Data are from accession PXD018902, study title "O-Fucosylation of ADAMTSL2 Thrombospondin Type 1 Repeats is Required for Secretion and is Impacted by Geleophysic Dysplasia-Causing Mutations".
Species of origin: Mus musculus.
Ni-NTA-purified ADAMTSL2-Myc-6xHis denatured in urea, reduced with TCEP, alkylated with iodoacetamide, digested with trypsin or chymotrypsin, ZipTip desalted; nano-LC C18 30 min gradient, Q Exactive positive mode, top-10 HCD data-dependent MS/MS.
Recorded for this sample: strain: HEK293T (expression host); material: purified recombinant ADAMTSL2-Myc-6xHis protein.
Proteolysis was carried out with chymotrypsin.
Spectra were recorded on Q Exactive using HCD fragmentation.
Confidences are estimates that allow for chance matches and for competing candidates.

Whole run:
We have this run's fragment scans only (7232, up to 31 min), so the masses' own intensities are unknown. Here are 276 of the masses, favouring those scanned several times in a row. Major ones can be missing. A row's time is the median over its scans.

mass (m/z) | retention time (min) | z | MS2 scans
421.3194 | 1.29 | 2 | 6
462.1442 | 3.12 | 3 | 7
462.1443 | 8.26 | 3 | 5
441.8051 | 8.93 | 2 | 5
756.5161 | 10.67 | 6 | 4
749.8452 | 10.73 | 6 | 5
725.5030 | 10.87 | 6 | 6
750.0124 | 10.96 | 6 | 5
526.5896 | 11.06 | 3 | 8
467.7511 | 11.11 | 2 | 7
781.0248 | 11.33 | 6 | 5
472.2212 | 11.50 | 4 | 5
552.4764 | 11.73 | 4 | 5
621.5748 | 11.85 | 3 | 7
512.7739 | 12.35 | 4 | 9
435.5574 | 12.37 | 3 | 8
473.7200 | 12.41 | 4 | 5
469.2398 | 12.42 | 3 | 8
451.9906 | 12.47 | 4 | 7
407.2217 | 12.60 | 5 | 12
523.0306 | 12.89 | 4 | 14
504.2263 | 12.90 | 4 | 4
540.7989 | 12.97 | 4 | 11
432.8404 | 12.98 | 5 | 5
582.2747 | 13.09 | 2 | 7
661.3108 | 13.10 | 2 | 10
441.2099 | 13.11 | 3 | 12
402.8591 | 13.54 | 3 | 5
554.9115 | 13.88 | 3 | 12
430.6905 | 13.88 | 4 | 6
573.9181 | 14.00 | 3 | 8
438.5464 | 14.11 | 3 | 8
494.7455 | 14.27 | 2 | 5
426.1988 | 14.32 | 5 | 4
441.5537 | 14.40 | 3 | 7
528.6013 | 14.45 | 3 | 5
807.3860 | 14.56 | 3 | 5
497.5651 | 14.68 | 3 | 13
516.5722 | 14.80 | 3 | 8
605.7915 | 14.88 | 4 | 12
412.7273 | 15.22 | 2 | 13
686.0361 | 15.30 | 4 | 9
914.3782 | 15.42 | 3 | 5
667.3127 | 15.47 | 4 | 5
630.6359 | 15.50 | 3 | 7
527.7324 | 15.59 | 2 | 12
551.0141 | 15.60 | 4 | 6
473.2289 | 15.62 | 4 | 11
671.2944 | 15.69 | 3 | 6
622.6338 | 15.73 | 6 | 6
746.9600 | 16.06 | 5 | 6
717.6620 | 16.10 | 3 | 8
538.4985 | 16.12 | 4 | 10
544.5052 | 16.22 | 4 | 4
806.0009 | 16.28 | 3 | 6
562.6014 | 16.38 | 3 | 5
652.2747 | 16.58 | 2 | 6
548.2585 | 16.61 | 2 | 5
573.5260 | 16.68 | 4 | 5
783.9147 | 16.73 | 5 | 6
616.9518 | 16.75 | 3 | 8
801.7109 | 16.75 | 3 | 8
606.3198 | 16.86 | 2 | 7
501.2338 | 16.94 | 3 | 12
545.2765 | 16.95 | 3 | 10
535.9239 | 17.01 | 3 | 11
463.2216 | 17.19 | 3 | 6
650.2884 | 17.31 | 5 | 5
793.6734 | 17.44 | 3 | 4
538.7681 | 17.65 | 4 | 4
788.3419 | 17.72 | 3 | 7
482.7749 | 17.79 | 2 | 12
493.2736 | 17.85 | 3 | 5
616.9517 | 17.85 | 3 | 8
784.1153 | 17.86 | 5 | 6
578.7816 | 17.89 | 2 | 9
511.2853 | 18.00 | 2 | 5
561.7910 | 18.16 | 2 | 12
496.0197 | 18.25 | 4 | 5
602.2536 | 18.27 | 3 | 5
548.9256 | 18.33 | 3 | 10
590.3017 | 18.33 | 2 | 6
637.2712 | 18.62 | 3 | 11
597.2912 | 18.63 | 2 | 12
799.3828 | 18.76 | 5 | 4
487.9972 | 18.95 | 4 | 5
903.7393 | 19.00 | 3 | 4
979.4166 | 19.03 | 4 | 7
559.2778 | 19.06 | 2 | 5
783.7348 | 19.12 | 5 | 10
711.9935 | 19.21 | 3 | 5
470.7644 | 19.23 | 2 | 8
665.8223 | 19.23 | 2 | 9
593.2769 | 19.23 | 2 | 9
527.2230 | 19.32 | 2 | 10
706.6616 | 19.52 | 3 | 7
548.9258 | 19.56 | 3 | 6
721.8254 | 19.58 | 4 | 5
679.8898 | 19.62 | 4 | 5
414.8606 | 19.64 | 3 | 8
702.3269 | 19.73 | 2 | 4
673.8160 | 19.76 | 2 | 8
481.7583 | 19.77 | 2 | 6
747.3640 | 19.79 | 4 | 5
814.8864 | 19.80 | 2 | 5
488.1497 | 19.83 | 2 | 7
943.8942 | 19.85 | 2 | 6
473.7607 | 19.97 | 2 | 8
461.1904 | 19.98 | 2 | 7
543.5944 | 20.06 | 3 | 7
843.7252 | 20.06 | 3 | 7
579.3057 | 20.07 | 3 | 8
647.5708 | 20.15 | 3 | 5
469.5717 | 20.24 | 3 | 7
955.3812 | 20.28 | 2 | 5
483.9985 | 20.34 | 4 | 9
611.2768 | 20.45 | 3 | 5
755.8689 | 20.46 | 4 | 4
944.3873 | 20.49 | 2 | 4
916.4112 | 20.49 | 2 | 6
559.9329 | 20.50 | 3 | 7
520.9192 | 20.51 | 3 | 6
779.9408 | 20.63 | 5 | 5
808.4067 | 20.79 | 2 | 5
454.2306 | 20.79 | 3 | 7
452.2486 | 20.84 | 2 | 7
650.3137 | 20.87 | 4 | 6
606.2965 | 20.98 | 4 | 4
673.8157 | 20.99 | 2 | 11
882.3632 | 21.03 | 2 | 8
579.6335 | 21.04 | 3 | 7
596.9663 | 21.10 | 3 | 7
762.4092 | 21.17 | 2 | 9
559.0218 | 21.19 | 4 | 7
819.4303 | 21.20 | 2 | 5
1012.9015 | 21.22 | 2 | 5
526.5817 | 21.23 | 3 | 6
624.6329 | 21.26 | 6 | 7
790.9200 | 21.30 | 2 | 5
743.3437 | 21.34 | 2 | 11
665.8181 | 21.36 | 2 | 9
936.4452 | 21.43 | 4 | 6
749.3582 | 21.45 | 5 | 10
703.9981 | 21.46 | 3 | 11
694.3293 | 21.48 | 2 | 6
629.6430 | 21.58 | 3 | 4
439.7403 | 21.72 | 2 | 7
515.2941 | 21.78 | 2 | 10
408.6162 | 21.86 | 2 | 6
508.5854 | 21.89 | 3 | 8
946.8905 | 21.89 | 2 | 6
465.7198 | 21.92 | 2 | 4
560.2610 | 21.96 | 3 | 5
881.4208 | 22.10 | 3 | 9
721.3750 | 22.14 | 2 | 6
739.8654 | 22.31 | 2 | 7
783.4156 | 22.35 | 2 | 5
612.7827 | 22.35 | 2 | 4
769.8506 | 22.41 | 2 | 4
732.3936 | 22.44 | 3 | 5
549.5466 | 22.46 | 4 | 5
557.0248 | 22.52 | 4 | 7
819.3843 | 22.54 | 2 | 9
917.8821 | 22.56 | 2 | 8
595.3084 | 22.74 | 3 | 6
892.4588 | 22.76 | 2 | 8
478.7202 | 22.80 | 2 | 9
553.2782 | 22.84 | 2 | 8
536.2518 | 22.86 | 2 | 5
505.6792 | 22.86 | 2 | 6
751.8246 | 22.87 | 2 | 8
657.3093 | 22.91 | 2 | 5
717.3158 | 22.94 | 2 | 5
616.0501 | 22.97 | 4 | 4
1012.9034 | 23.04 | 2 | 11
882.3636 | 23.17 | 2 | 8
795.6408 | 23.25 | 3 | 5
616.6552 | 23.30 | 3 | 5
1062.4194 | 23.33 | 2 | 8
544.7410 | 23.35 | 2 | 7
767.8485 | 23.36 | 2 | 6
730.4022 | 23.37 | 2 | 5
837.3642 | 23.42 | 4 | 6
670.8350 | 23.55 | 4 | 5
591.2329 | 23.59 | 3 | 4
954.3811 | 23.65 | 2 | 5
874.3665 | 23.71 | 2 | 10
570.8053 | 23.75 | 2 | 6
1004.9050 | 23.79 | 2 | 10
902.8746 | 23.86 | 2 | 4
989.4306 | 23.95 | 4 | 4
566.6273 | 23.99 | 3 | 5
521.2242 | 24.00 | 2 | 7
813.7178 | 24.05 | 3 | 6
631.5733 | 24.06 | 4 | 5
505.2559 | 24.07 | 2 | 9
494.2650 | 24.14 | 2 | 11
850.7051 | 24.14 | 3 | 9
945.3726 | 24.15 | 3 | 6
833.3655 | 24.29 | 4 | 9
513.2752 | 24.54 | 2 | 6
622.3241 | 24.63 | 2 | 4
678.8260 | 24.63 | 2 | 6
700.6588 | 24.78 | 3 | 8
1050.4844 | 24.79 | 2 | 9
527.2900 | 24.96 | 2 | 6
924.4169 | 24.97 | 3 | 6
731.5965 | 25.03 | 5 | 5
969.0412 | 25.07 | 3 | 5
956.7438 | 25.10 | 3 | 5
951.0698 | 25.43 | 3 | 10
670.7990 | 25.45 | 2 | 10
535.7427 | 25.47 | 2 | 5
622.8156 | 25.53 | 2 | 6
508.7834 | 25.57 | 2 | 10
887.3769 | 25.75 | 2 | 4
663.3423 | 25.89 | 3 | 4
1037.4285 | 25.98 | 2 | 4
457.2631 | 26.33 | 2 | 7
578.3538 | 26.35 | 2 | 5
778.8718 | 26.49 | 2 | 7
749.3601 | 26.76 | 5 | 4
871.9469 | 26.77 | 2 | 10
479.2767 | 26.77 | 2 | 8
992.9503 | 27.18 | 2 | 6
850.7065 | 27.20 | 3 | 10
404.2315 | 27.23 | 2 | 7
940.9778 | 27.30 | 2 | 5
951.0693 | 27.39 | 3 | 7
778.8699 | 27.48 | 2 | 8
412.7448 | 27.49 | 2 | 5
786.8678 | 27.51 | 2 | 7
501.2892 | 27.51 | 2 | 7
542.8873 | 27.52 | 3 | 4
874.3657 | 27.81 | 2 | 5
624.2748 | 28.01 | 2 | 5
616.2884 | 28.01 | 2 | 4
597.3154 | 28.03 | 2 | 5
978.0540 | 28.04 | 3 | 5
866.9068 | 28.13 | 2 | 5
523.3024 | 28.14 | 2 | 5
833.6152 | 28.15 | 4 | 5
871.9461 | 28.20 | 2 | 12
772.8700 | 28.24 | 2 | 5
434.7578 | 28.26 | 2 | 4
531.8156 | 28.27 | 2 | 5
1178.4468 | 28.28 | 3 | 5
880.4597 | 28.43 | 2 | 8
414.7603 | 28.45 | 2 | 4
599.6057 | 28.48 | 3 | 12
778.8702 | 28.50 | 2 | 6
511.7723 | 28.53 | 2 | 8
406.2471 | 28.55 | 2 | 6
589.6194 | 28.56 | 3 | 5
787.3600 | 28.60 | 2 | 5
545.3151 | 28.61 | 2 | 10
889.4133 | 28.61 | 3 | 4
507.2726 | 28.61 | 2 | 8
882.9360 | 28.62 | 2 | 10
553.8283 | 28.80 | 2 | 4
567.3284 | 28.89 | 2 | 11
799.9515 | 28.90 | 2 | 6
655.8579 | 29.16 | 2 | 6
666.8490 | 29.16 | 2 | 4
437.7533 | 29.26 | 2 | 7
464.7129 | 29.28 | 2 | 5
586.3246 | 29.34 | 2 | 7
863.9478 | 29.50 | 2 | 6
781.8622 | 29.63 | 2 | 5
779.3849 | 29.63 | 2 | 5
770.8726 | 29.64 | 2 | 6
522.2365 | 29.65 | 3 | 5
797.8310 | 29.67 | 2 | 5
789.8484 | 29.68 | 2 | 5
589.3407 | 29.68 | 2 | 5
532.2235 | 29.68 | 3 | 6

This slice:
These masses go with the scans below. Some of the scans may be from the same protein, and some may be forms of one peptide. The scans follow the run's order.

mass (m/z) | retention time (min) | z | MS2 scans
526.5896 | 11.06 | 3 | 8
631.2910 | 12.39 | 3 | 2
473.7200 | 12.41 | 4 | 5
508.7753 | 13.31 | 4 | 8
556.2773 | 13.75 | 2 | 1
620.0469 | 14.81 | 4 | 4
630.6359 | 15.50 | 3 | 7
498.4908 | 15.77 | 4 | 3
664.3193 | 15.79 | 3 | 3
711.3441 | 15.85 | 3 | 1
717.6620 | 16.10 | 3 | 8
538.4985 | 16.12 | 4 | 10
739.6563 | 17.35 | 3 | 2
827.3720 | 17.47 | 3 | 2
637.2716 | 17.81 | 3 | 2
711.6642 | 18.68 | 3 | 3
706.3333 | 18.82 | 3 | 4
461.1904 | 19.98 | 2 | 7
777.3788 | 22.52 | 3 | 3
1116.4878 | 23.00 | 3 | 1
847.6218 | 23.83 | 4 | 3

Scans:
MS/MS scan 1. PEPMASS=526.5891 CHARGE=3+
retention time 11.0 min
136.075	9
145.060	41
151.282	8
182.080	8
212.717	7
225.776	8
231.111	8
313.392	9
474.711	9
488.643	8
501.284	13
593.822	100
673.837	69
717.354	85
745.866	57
Assignment: SGSC(+57.02)GQGRTIRHVY, good
Peak annotations: 136.08 is Imm-Y | 145.06 is b2 | 182.08 is y1 | 501.28 is y8(2+) | 593.82 is y10(2+) | 673.84 is y11(2+) | 717.35 is y12(2+) | 745.87 is y13(2+)

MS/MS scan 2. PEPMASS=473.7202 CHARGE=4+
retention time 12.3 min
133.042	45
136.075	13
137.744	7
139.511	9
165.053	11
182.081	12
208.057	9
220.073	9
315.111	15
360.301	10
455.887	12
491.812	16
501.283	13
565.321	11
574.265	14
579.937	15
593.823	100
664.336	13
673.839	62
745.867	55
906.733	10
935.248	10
Against scan 1, the neutral mass is about 314.11 Da heavier. The peaks in common include scan 1's y1, y8(2+), y10(2+), y11(2+) and y13(2+).
Assignment: GPC(+57.02)SGSC(+57.02)GQGRTIRHVY, firm
Peak annotations: 133.04 is Imm-C(cam) | 136.08 is Imm-Y | 182.08 is y1 | 315.11 is b3 | 501.28 is y8(2+) | 579.94 is y15(3+) | 593.82 is y10(2+) | 673.84 is y11(2+) | 745.87 is y13(2+)

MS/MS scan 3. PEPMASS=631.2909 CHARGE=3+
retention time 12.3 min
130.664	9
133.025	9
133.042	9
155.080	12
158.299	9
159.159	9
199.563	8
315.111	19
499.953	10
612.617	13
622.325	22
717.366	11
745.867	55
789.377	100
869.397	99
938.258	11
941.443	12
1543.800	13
Assignment: GPC(+57.02)SGSC(+57.02)GQGRTIRHVY, good
Peak annotations: 133.04 is Imm-C(cam) | 155.08 is b2 | 315.11 is b3 | 717.37 is y12(2+) | 745.87 is y13(2+) | 789.38 is y14(2+) | 869.40 is y15(2+)

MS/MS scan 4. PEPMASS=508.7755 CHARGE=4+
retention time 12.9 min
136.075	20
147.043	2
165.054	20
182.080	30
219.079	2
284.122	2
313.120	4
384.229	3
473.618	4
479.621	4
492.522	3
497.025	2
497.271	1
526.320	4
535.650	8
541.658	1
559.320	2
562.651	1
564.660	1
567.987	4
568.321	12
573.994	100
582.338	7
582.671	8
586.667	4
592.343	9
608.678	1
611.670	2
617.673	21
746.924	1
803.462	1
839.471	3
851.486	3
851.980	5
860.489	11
Assignment: ARTRPKARKQGVSPADMY, good
Peak annotations: 136.08 is Imm-Y | 182.08 is y1 | 284.12 is int. PAD | 313.12 is y2 | 479.62 is b13(3+) | 535.65 is b15(3+) | 573.99 is b16(3+) | 617.67 is b17(3+) | 851.49 is b16-18(2+) | 851.98 is b16-17(2+) | 860.49 is b16(2+)

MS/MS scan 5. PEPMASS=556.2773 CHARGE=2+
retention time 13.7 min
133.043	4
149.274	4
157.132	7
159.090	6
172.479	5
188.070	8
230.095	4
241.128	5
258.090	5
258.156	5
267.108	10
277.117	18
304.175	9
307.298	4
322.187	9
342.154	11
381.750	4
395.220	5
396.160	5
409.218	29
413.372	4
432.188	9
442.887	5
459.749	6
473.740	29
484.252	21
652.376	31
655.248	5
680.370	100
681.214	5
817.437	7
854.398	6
Assignment: TRPEPVHEF, firm
Peak annotations: 241.13 is b2-17 | 258.16 is b2 | 267.11 is int. HE | 277.12 is y2-18 | 409.22 is b7(2+) | 432.19 is y3 | 473.74 is b8(2+) | 484.25 is b4 | 652.38 is a6 | 680.37 is b6 | 817.44 is b7 | 854.40 is y7

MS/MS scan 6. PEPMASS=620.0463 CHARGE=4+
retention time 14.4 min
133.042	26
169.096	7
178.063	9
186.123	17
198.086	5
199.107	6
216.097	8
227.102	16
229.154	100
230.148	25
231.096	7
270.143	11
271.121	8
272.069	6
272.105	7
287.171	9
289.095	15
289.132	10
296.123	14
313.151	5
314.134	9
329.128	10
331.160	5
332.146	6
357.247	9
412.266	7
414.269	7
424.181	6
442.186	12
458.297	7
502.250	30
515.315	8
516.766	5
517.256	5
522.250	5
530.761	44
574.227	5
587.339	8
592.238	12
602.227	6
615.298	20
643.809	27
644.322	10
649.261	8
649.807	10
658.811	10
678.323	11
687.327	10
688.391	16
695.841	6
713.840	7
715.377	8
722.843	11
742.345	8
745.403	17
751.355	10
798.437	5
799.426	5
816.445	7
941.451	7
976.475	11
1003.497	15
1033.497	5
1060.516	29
Assignment: not identified

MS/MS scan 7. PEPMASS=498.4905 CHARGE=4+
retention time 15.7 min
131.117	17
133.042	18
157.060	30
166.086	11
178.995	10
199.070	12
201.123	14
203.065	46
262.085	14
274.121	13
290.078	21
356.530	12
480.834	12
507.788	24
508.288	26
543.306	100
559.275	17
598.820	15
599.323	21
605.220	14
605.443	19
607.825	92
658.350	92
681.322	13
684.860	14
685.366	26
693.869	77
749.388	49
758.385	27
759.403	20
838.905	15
Assignment: SDLC(+57.02)EATEAVRPEERKT, firm
Peak annotations: 133.04 is Imm-C(cam) | 203.07 is b2 | 262.09 is int. C(+57.02)E-28 | 274.12 is int. LC(+57.02) | 290.08 is int. C(+57.02)E | 507.79 is y8(2+) | 508.29 is y8(2+)+i | 543.31 is y9(2+) | 559.28 is y14(3+) | 598.82 is y10-18(2+) | 599.32 is y10-17(2+) | 605.22 is b5 | 607.83 is y10(2+) | 658.35 is y11(2+) | 684.86 is y12-18(2+) | 685.37 is y12-17(2+) | 693.87 is y12(2+) | 749.39 is y13-18(2+) | 758.39 is y13(2+) | 759.40 is y6

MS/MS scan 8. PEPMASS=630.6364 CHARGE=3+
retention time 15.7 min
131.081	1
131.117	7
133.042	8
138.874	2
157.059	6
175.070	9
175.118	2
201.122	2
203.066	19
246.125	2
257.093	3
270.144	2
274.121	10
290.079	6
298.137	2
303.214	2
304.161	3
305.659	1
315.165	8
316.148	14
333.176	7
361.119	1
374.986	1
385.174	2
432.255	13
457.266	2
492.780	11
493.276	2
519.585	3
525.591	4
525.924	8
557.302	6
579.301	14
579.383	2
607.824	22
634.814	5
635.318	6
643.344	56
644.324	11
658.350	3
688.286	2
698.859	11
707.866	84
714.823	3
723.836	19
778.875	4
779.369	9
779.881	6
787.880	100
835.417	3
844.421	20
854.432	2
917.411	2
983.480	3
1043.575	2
Against scan 7, this peptide measures about 101.05 Da lighter. The peaks in common include that scan's b2. Moved by the same mass, divided by the ion's charge: scan 7's y6 to 658.35 (y5 here), y8(2+) to 457.27 (y7(2+) here), y9(2+) to 492.78 (y8(2+) here), y10(2+) to 557.30 (y9(2+) here), y11(2+) to 607.82 (y10(2+) here).
Assignment: SDLC(+57.02)EATEAVRPEERK, firm
Peak annotations: 133.04 is Imm-C(cam) | 175.07 is a2 | 203.07 is b2 | 246.13 is int. LC(+57.02)-28 | 274.12 is int. LC(+57.02) | 290.08 is int. C(+57.02)E | 298.14 is b3-18 | 303.21 is y2 | 316.15 is b3 | 361.12 is int. C(+57.02)EA | 432.26 is y3 | 457.27 is y7(2+) | 492.78 is y8(2+) | 525.59 is y13(3+) | 557.30 is y9(2+) | 607.82 is y10(2+) | 643.34 is y11(2+) | 658.35 is y5 | 698.86 is y12-18(2+) | 707.87 is y12(2+) | 778.88 is y13-18(2+) | 779.37 is y13-17(2+) | 787.88 is y13(2+) | 835.42 is y14-18(2+) | 844.42 is y14(2+)

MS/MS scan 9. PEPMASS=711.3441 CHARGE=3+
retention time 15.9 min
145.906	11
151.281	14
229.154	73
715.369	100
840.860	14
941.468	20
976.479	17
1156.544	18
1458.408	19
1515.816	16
Assignment: TSDGRVVPESQC(+57.02)QTETKPL, tentative
Peak annotations: 229.15 is y2 | 715.37 is b7 | 941.47 is b9 | 976.48 is y8 | 1156.54 is b11

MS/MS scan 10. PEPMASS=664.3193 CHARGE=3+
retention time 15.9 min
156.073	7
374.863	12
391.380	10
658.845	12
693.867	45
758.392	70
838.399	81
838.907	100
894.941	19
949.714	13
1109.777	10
Compared with scan 8, the neutral mass is about 101.05 Da heavier. Moved by the same mass, divided by the ion's charge: scan 8's y11(2+) to 693.87 (y12(2+) here), y12(2+) to 758.39 (y13(2+) here), y13(2+) to 838.40 (y14(2+) here), y14(2+) to 894.94 (y15(2+) here).
Assignment: SDLC(+57.02)EATEAVRPEERKT, good
Peak annotations: 693.87 is y12(2+) | 758.39 is y13(2+) | 838.40 is y14(2+) | 838.91 is y14(2+)+i | 894.94 is y15(2+)

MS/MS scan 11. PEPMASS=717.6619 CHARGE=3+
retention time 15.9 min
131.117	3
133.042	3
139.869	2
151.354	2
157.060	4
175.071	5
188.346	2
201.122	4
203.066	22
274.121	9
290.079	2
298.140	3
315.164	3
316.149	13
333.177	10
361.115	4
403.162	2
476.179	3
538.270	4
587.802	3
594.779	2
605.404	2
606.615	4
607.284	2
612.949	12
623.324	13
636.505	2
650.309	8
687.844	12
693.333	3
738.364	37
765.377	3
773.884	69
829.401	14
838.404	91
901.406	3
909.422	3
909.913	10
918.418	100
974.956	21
Compared with scan 10, this peptide measures about 160.03 Da heavier. Shifted by that mass, divided by the ion's charge: scan 10's y12(2+) to 773.88 (y13(2+) here), y13(2+) to 838.40 (y14(2+) here), y14(2+) to 918.42 (y15(2+) here), y15(2+) to 974.96 (y16(2+) here).
Assignment: SDLC(+57.02)EATEAVRPEERKTC(+57.02), firm
Peak annotations: 133.04 is Imm-C(cam) | 175.07 is a2 | 203.07 is b2 | 274.12 is int. LC(+57.02) | 290.08 is int. C(+57.02)E | 298.14 is b3-18 | 316.15 is b3 | 361.12 is int. C(+57.02)EA | 403.16 is int. LC(+57.02)E | 476.18 is b4 | 538.27 is y8(2+) | 587.80 is y9(2+) | 623.32 is y10(2+) | 650.31 is y16(3+) | 687.84 is y11(2+) | 693.33 is y5 | 738.36 is y12(2+) | 765.38 is y13-17(2+) | 773.88 is y13(2+) | 829.40 is y14-18(2+) | 838.40 is y14(2+) | 909.42 is y15-18(2+) | 909.91 is y15-17(2+) | 918.42 is y15(2+) | 974.96 is y16(2+)

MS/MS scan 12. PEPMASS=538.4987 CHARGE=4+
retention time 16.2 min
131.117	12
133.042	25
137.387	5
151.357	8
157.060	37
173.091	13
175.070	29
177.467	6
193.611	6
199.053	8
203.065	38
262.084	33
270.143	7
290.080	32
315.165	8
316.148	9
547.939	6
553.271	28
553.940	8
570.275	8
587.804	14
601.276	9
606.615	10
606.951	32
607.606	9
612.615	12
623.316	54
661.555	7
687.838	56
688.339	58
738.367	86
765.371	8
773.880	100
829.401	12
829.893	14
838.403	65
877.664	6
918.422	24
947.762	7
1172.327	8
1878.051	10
Same neutral mass as scan 11, in a different charge state and at about the same time. Shared peaks include scan 11's b3, y9(2+), y10(2+), y11(2+), y12(2+), y13(2+), y14(2+) and y15(2+).
Assignment: SDLC(+57.02)EATEAVRPEERKTC(+57.02), good
Peak annotations: 133.04 is Imm-C(cam) | 173.09 is int. AT | 175.07 is a2 | 203.07 is b2 | 262.08 is y2-18 | 290.08 is int. C(+57.02)E | 316.15 is b3 | 587.80 is y9(2+) | 612.62 is y15(3+) | 623.32 is y10(2+) | 687.84 is y11(2+) | 688.34 is y11(2+)+i | 738.37 is y12(2+) | 765.37 is y13-17(2+) | 773.88 is y13(2+) | 829.40 is y14-18(2+) | 829.89 is y14-17(2+) | 838.40 is y14(2+) | 918.42 is y15(2+)

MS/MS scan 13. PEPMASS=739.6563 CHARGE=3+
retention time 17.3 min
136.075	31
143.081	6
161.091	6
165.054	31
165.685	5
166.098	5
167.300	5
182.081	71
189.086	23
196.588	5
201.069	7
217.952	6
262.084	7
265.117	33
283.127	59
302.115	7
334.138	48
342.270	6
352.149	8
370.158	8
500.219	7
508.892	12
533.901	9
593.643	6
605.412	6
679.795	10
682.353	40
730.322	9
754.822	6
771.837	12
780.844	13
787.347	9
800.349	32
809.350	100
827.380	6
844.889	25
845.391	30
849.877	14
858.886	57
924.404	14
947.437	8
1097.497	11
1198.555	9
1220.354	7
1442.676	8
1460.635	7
Assignment: KLSSHEPC(+57.02)SATC(+57.02)TTGVMSTY, firm
Peak annotations: 136.08 is Imm-Y | 161.09 is int. ST-28 | 182.08 is y1 | 189.09 is int. ST | 262.08 is int. TC(+57.02) | 265.12 is y2-18 | 283.13 is y2 | 352.15 is y3-18 | 370.16 is y3 | 679.80 is b12(2+) | 682.35 is b6 | 730.32 is b13(2+) | 771.84 is b14-18(2+) | 780.84 is b14(2+) | 800.35 is b15-18(2+) | 809.35 is b15(2+) | 849.88 is b16-18(2+) | 858.89 is b16(2+) | 924.40 is b17(2+) | 1097.50 is b10 | 1198.56 is b11

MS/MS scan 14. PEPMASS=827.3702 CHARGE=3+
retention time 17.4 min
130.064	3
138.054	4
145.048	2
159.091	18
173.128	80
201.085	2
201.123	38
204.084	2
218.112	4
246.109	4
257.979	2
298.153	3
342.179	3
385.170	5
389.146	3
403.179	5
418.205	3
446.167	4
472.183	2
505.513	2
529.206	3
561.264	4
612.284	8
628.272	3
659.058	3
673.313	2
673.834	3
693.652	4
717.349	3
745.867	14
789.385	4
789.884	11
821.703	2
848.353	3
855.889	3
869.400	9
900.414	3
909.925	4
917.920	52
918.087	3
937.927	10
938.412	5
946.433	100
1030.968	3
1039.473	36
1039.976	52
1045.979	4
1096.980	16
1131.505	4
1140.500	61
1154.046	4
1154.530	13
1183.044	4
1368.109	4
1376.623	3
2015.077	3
Against scan 3, this peptide measures about 588.24 Da heavier. Shared peaks include scan 3's y12(2+), y13(2+), y14(2+) and y15(2+).
Assignment: TVSDWGPC(+57.02)SGSC(+57.02)GQGRTIRHVY, good
Peak annotations: 159.09 is Imm-W | 173.13 is a2 | 201.12 is b2 | 385.17 is b4-18 | 389.15 is int. SDW | 403.18 is b4 | 418.21 is y3 | 446.17 is int. SDWG | 628.27 is b6-18 | 673.83 is y11(2+) | 717.35 is y12(2+) | 745.87 is y13(2+) | 789.39 is y14(2+) | 821.70 is p-17(3+) | 869.40 is y15(2+) | 917.92 is y16(2+) | 937.93 is y17-17(2+) | 946.43 is y17(2+) | 1030.97 is y18-17(2+) | 1039.47 is y18(2+) | 1039.98 is y18(2+)+i | 1096.98 is y19(2+) | 1131.51 is y20-18(2+) | 1140.50 is y20(2+)

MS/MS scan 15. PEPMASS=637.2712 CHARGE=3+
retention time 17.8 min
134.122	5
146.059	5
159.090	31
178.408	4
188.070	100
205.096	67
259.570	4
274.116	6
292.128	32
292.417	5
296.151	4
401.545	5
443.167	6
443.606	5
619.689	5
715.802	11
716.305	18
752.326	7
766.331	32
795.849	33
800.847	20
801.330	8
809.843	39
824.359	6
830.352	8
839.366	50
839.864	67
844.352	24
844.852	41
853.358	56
Assignment: C(+57.02)AGREC(+57.02)QPRWETSSW, good
Peak annotations: 159.09 is Imm-W | 205.10 is y1 | 274.12 is y2-18 | 292.13 is y2 | 715.80 is b11(2+) | 716.31 is b11(2+)+i | 766.33 is b12(2+) | 801.33 is b13-17(2+) | 809.84 is b13(2+) | 839.86 is y13(2+) | 844.35 is b14-18(2+) | 844.85 is b14-17(2+) | 853.36 is b14(2+)

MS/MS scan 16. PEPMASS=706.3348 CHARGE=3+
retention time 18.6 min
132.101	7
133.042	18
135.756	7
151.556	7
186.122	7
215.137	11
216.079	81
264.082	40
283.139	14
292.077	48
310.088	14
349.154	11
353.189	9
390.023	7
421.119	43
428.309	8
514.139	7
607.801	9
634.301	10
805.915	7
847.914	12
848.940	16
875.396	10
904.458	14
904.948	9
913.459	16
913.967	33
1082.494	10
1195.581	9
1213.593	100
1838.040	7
Assignment: C(+57.02)MELANGKPQIRSGPEC(+57.02)GL, good
Peak annotations: 132.10 is y1 | 133.04 is a1 | 186.12 is int. GK | 264.08 is a2 | 292.08 is b2 | 349.15 is y3 | 421.12 is b3 | 848.94 is y16(2+) | 875.40 is y8 | 904.46 is y17-18(2+) | 904.95 is y17-17(2+) | 913.46 is y17(2+) | 913.97 is y17(2+)+i | 1195.58 is y11-18 | 1213.59 is y11

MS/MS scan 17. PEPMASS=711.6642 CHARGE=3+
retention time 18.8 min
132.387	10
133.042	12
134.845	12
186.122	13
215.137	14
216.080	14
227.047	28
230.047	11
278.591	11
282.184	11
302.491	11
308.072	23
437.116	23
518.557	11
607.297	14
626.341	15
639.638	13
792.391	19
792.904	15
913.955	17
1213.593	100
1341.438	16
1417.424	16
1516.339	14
Compared with scan 16, the neutral mass is about 15.99 Da heavier. Recurring here: scan 16's y11. Shifted by that mass: that scan's b2 to 308.07, b3 to 437.12.
Assignment: C(+57.02)M(+15.99)ELANGKPQIRSGPEC(+57.02)GL, tentative
Peak annotations: 133.04 is a1 | 186.12 is int. GK | 308.07 is b2 | 437.12 is b3 | 607.30 is y11(2+) | 792.39 is y15(2+) | 1213.59 is y11

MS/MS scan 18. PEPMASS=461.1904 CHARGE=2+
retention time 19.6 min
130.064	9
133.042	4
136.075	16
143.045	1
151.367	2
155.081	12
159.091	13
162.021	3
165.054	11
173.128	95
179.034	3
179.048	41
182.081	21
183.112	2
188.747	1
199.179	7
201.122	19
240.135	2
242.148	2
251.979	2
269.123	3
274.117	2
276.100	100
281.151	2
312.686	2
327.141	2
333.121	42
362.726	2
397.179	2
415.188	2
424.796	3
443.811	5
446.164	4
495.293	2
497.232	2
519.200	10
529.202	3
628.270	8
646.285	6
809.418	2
Assignment: TVSDWGPC(+57.02), firm
Peak annotations: 133.04 is Imm-C(cam) | 155.08 is int. GP | 159.09 is Imm-W | 173.13 is a2 | 179.05 is y1 | 183.11 is b2-18 | 201.12 is b2 | 276.10 is y2 | 333.12 is y3 | 446.16 is int. SDWG | 519.20 is y4 | 628.27 is b6-18 | 646.29 is b6

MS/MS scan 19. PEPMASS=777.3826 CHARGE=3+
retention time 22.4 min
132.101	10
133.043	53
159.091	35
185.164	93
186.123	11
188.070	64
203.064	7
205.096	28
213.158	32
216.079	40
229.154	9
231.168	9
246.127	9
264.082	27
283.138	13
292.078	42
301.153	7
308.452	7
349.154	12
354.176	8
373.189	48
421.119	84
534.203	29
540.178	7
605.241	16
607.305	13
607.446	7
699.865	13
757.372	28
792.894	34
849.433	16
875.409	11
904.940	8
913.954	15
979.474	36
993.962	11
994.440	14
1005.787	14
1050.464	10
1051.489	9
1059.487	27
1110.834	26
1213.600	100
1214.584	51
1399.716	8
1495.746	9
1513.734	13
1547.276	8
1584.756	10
Relative to scan 16, the neutral mass is about 213.14 Da heavier. Recurring here: that scan's y1, y3, y8 and y11.
Assignment: VLC(+57.02)MELAN(+0.98)GKPQIRSGPEC(+57.02)GL, good
Peak annotations: 132.10 is y1 | 133.04 is Imm-C(cam) | 185.16 is a2 | 186.12 is int. GK | 213.16 is b2 | 264.08 is int. C(+57.02)M-28 | 292.08 is int. C(+57.02)M | 349.15 is y3 | 373.19 is b3 | 421.12 is int. C(+57.02)ME | 534.20 is int. LC(+57.02)ME | 607.31 is y11(2+) | 699.87 is y13(2+) | 757.37 is y14(2+) | 792.89 is y15(2+) | 849.43 is y16(2+) | 875.41 is y8 | 904.94 is y17-18(2+) | 913.95 is y17(2+) | 979.47 is y18(2+) | 1059.49 is y19(2+) | 1213.60 is y11 | 1214.58 is b11 | 1495.75 is y14-18 | 1513.73 is y14 | 1584.76 is y15

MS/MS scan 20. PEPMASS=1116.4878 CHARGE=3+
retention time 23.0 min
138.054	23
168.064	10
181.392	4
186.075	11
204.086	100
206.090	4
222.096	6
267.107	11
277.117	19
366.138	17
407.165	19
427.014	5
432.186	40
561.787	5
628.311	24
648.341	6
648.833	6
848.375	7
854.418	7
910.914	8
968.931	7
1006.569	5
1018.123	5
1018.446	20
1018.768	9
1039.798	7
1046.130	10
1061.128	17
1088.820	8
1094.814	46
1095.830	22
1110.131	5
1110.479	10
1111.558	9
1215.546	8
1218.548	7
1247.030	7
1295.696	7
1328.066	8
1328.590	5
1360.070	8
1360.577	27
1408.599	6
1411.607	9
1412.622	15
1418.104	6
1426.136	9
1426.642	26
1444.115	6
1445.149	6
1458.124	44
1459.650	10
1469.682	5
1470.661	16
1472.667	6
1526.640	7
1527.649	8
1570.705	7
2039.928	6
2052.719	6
Assignment: AM(+15.99)C(+57.02)VRYDGVEVDDSYC(+57.02)DALTRPEPVHEF via the M+1 peak, good
Peak annotations: 277.12 is y2-18 | 432.19 is y3 | 628.31 is y5 | 648.34 is y11(2+) | 848.38 is b7-64 | 854.42 is y7 | 910.91 is y15(2+) | 1110.13 is p-18(3+) | 1110.48 is p-17(3+) | 1111.56 is y9 | 1247.03 is b21(2+) | 1295.70 is y11 | 1360.07 is b23(2+) | 1360.58 is b23(2+)+i | 1408.60 is b24(2+) | 1411.61 is b12 | 1412.62 is b12+i | 1426.14 is y24-18(2+) | 1426.64 is y24-17(2+) | 1458.12 is b25(2+) | 1526.64 is b13 | 1527.65 is b13+i | 1570.71 is y13

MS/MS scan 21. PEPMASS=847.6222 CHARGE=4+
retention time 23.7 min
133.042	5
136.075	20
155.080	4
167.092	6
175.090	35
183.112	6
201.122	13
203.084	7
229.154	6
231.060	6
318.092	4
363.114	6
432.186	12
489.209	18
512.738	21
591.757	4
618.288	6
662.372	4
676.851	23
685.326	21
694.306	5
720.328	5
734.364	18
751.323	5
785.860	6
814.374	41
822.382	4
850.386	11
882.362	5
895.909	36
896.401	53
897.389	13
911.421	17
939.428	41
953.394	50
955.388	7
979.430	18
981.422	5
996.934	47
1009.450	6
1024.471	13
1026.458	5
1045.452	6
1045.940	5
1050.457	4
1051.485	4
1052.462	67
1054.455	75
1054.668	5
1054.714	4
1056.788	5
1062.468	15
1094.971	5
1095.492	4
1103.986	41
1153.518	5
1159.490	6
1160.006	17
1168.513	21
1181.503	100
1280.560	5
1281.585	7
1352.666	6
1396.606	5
Assignment: AMC(+57.02)VRYDGVEVDDSYC(+57.02)DALTRPEPVH(+57.02)EF, tentative or AMC(+57.02)VRYDGVEVDDSYC(+57.02)DALTRPEPVHE(+57.02)F, speculative
Peak annotations (top candidate): 133.04 is Imm-C(cam) | 136.08 is Imm-Y | 175.09 is a2 | 203.08 is b2 | 231.06 is int. DD | 318.09 is int. DDS | 363.11 is b3 | 489.21 is y3 | 618.29 is b5 | 676.85 is y11(2+) | 685.33 is y5 | 734.36 is y12(2+) | 814.37 is y6 | 895.91 is y14(2+) | 911.42 is y7 | 939.43 is y15(2+) | 953.39 is b8 | 996.93 is y16(2+) | 1024.47 is a9 | 1045.45 is y17-18(2+) | 1045.94 is y17-17(2+) | 1052.46 is b9 | 1054.46 is y17(2+) | 1062.47 is y26(3+) | 1094.97 is y18-18(2+) | 1103.99 is y18(2+) | 1153.52 is a10 | 1159.49 is y19-18(2+) | 1160.01 is y19-17(2+) | 1168.51 is y19(2+) | 1181.50 is b10 | 1280.56 is b11

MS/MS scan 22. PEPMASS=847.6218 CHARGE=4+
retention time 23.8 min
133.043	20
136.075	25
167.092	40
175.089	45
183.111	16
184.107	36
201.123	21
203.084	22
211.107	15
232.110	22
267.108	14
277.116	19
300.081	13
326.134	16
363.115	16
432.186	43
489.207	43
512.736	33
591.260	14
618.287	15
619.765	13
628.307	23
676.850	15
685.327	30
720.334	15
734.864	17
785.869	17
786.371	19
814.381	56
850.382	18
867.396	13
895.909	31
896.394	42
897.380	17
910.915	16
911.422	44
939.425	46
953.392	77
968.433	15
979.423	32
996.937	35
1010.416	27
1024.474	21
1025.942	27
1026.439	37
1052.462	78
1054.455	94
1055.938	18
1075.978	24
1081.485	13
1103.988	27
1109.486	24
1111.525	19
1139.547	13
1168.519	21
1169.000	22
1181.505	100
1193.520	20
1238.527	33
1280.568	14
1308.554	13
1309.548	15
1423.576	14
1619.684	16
Assignment: AMC(+57.02)VRYDGVEVDDSYC(+57.02)DALTRPEPVH(+57.02)EF, tentative or AMC(+57.02)VRYDGVEVDDSYC(+57.02)DALTRPE(+57.02)PVHEF, speculative
Peak annotations (top candidate): 133.04 is Imm-C(cam) | 136.08 is Imm-Y | 175.09 is a2 | 203.08 is b2 | 277.12 is y2-18 | 363.12 is b3 | 489.21 is y3 | 591.26 is b10(2+) | 618.29 is b5 | 676.85 is y11(2+) | 685.33 is y5 | 814.38 is y6 | 895.91 is y14(2+) | 911.42 is y7 | 939.43 is y15(2+) | 953.39 is b8 | 996.94 is y16(2+) | 1024.47 is a9 | 1052.46 is b9 | 1054.46 is y17(2+) | 1103.99 is y18(2+) | 1168.52 is y19(2+) | 1181.51 is b10 | 1280.57 is b11

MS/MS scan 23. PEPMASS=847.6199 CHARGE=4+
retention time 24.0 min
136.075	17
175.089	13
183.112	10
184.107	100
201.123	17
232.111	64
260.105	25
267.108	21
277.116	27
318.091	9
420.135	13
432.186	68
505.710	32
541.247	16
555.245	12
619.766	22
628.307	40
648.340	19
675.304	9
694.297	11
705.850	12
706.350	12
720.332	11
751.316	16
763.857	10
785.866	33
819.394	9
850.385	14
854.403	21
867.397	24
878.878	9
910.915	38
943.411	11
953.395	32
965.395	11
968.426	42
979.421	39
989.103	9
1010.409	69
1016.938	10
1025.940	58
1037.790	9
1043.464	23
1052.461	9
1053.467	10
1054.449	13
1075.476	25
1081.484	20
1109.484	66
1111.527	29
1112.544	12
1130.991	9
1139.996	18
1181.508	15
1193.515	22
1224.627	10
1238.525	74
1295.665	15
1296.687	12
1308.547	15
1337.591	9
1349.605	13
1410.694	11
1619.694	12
Assignment: (+57.02)-AMC(+57.02)VRYDGVEVDDSYC(+57.02)DALTRPEPVHEF, tentative or AM(+57.02)C(+57.02)VRYDGVEVDDSYC(+57.02)DALTRPEPVHEF, speculative
Peak annotations (top candidate): 136.08 is Imm-Y | 232.11 is a2 | 260.11 is b2 | 267.11 is int. HE | 277.12 is y2-18 | 318.09 is int. DDS | 420.14 is b3 | 432.19 is y3 | 505.71 is b8(2+) | 555.25 is b9(2+) | 619.77 is b10(2+) | 628.31 is y5 | 648.34 is y11(2+) | 675.30 is b5 | 705.85 is y12(2+) | 706.35 is y12(2+)+i | 785.87 is y13(2+) | 854.40 is y7 | 867.40 is y14(2+) | 910.92 is y15(2+) | 953.40 is b7 | 968.43 is y16(2+) | 1010.41 is b8 | 1016.94 is y17-18(2+) | 1025.94 is y17(2+) | 1043.46 is y26(3+) | 1075.48 is y18(2+) | 1081.48 is a9 | 1109.48 is b9 | 1130.99 is y19-18(2+) | 1140.00 is y19(2+) | 1224.63 is y10 | 1238.53 is b10 | 1295.67 is y11 | 1337.59 is b11 | 1410.69 is y12

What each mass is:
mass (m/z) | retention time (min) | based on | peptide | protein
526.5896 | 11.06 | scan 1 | SGSC(+57.02)GQGRTIRHVY | Adamtsl2
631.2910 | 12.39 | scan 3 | GPC(+57.02)SGSC(+57.02)GQGRTIRHVY | Adamtsl2
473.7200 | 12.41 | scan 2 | GPC(+57.02)SGSC(+57.02)GQGRTIRHVY | Adamtsl2
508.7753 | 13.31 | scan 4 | ARTRPKARKQGVSPADMY | Adamtsl2
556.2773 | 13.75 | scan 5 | TRPEPVHEF | Adamtsl2
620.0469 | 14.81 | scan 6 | not assigned | -
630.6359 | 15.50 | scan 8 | SDLC(+57.02)EATEAVRPEERK | Adamtsl2
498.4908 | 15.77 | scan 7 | SDLC(+57.02)EATEAVRPEERKT | Adamtsl2
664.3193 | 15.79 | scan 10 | SDLC(+57.02)EATEAVRPEERKT | Adamtsl2
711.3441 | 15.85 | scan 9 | TSDGRVVPESQC(+57.02)QTETKPL (uncertain) | Adamtsl2, if the peptide is right
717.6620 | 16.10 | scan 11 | SDLC(+57.02)EATEAVRPEERKTC(+57.02) | Adamtsl2
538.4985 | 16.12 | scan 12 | SDLC(+57.02)EATEAVRPEERKTC(+57.02) | Adamtsl2
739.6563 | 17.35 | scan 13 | KLSSHEPC(+57.02)SATC(+57.02)TTGVMSTY | Adamtsl2
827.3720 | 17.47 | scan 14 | TVSDWGPC(+57.02)SGSC(+57.02)GQGRTIRHVY | Adamtsl2
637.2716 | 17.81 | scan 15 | C(+57.02)AGREC(+57.02)QPRWETSSW | Adamtsl2
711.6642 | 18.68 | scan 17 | C(+57.02)M(+15.99)ELANGKPQIRSGPEC(+57.02)GL (uncertain) | Adamtsl2, if the peptide is right
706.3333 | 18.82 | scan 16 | C(+57.02)MELANGKPQIRSGPEC(+57.02)GL | Adamtsl2
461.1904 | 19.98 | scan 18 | TVSDWGPC(+57.02) | Adamtsl2
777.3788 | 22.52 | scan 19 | VLC(+57.02)MELAN(+0.98)GKPQIRSGPEC(+57.02)GL | Adamtsl2
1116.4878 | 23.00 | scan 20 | AM(+15.99)C(+57.02)VRYDGVEVDDSYC(+57.02)DALTRPEPVHEF via the M+1 peak | Adamtsl2
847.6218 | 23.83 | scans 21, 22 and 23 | AMC(+57.02)VRYDGVEVDDSYC(+57.02)DALTRPEPVH(+57.02)EF (uncertain) | Adamtsl2, if the peptide is right

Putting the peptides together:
- Scans 1, 2, 3, 4, 5, 7, 8, 10, 11, 12, 13, 14, 15, 16, 18, 19 and 20: 14 peptides of ADAMTS-like protein 2 (Adamtsl2, Q7TSK7). These scans cover residues 555-572, 575-637, 669-686, 748-769 and 825-845 of its 957 residues. Scans 9, 17, 21, 22 and 23 may belong here too.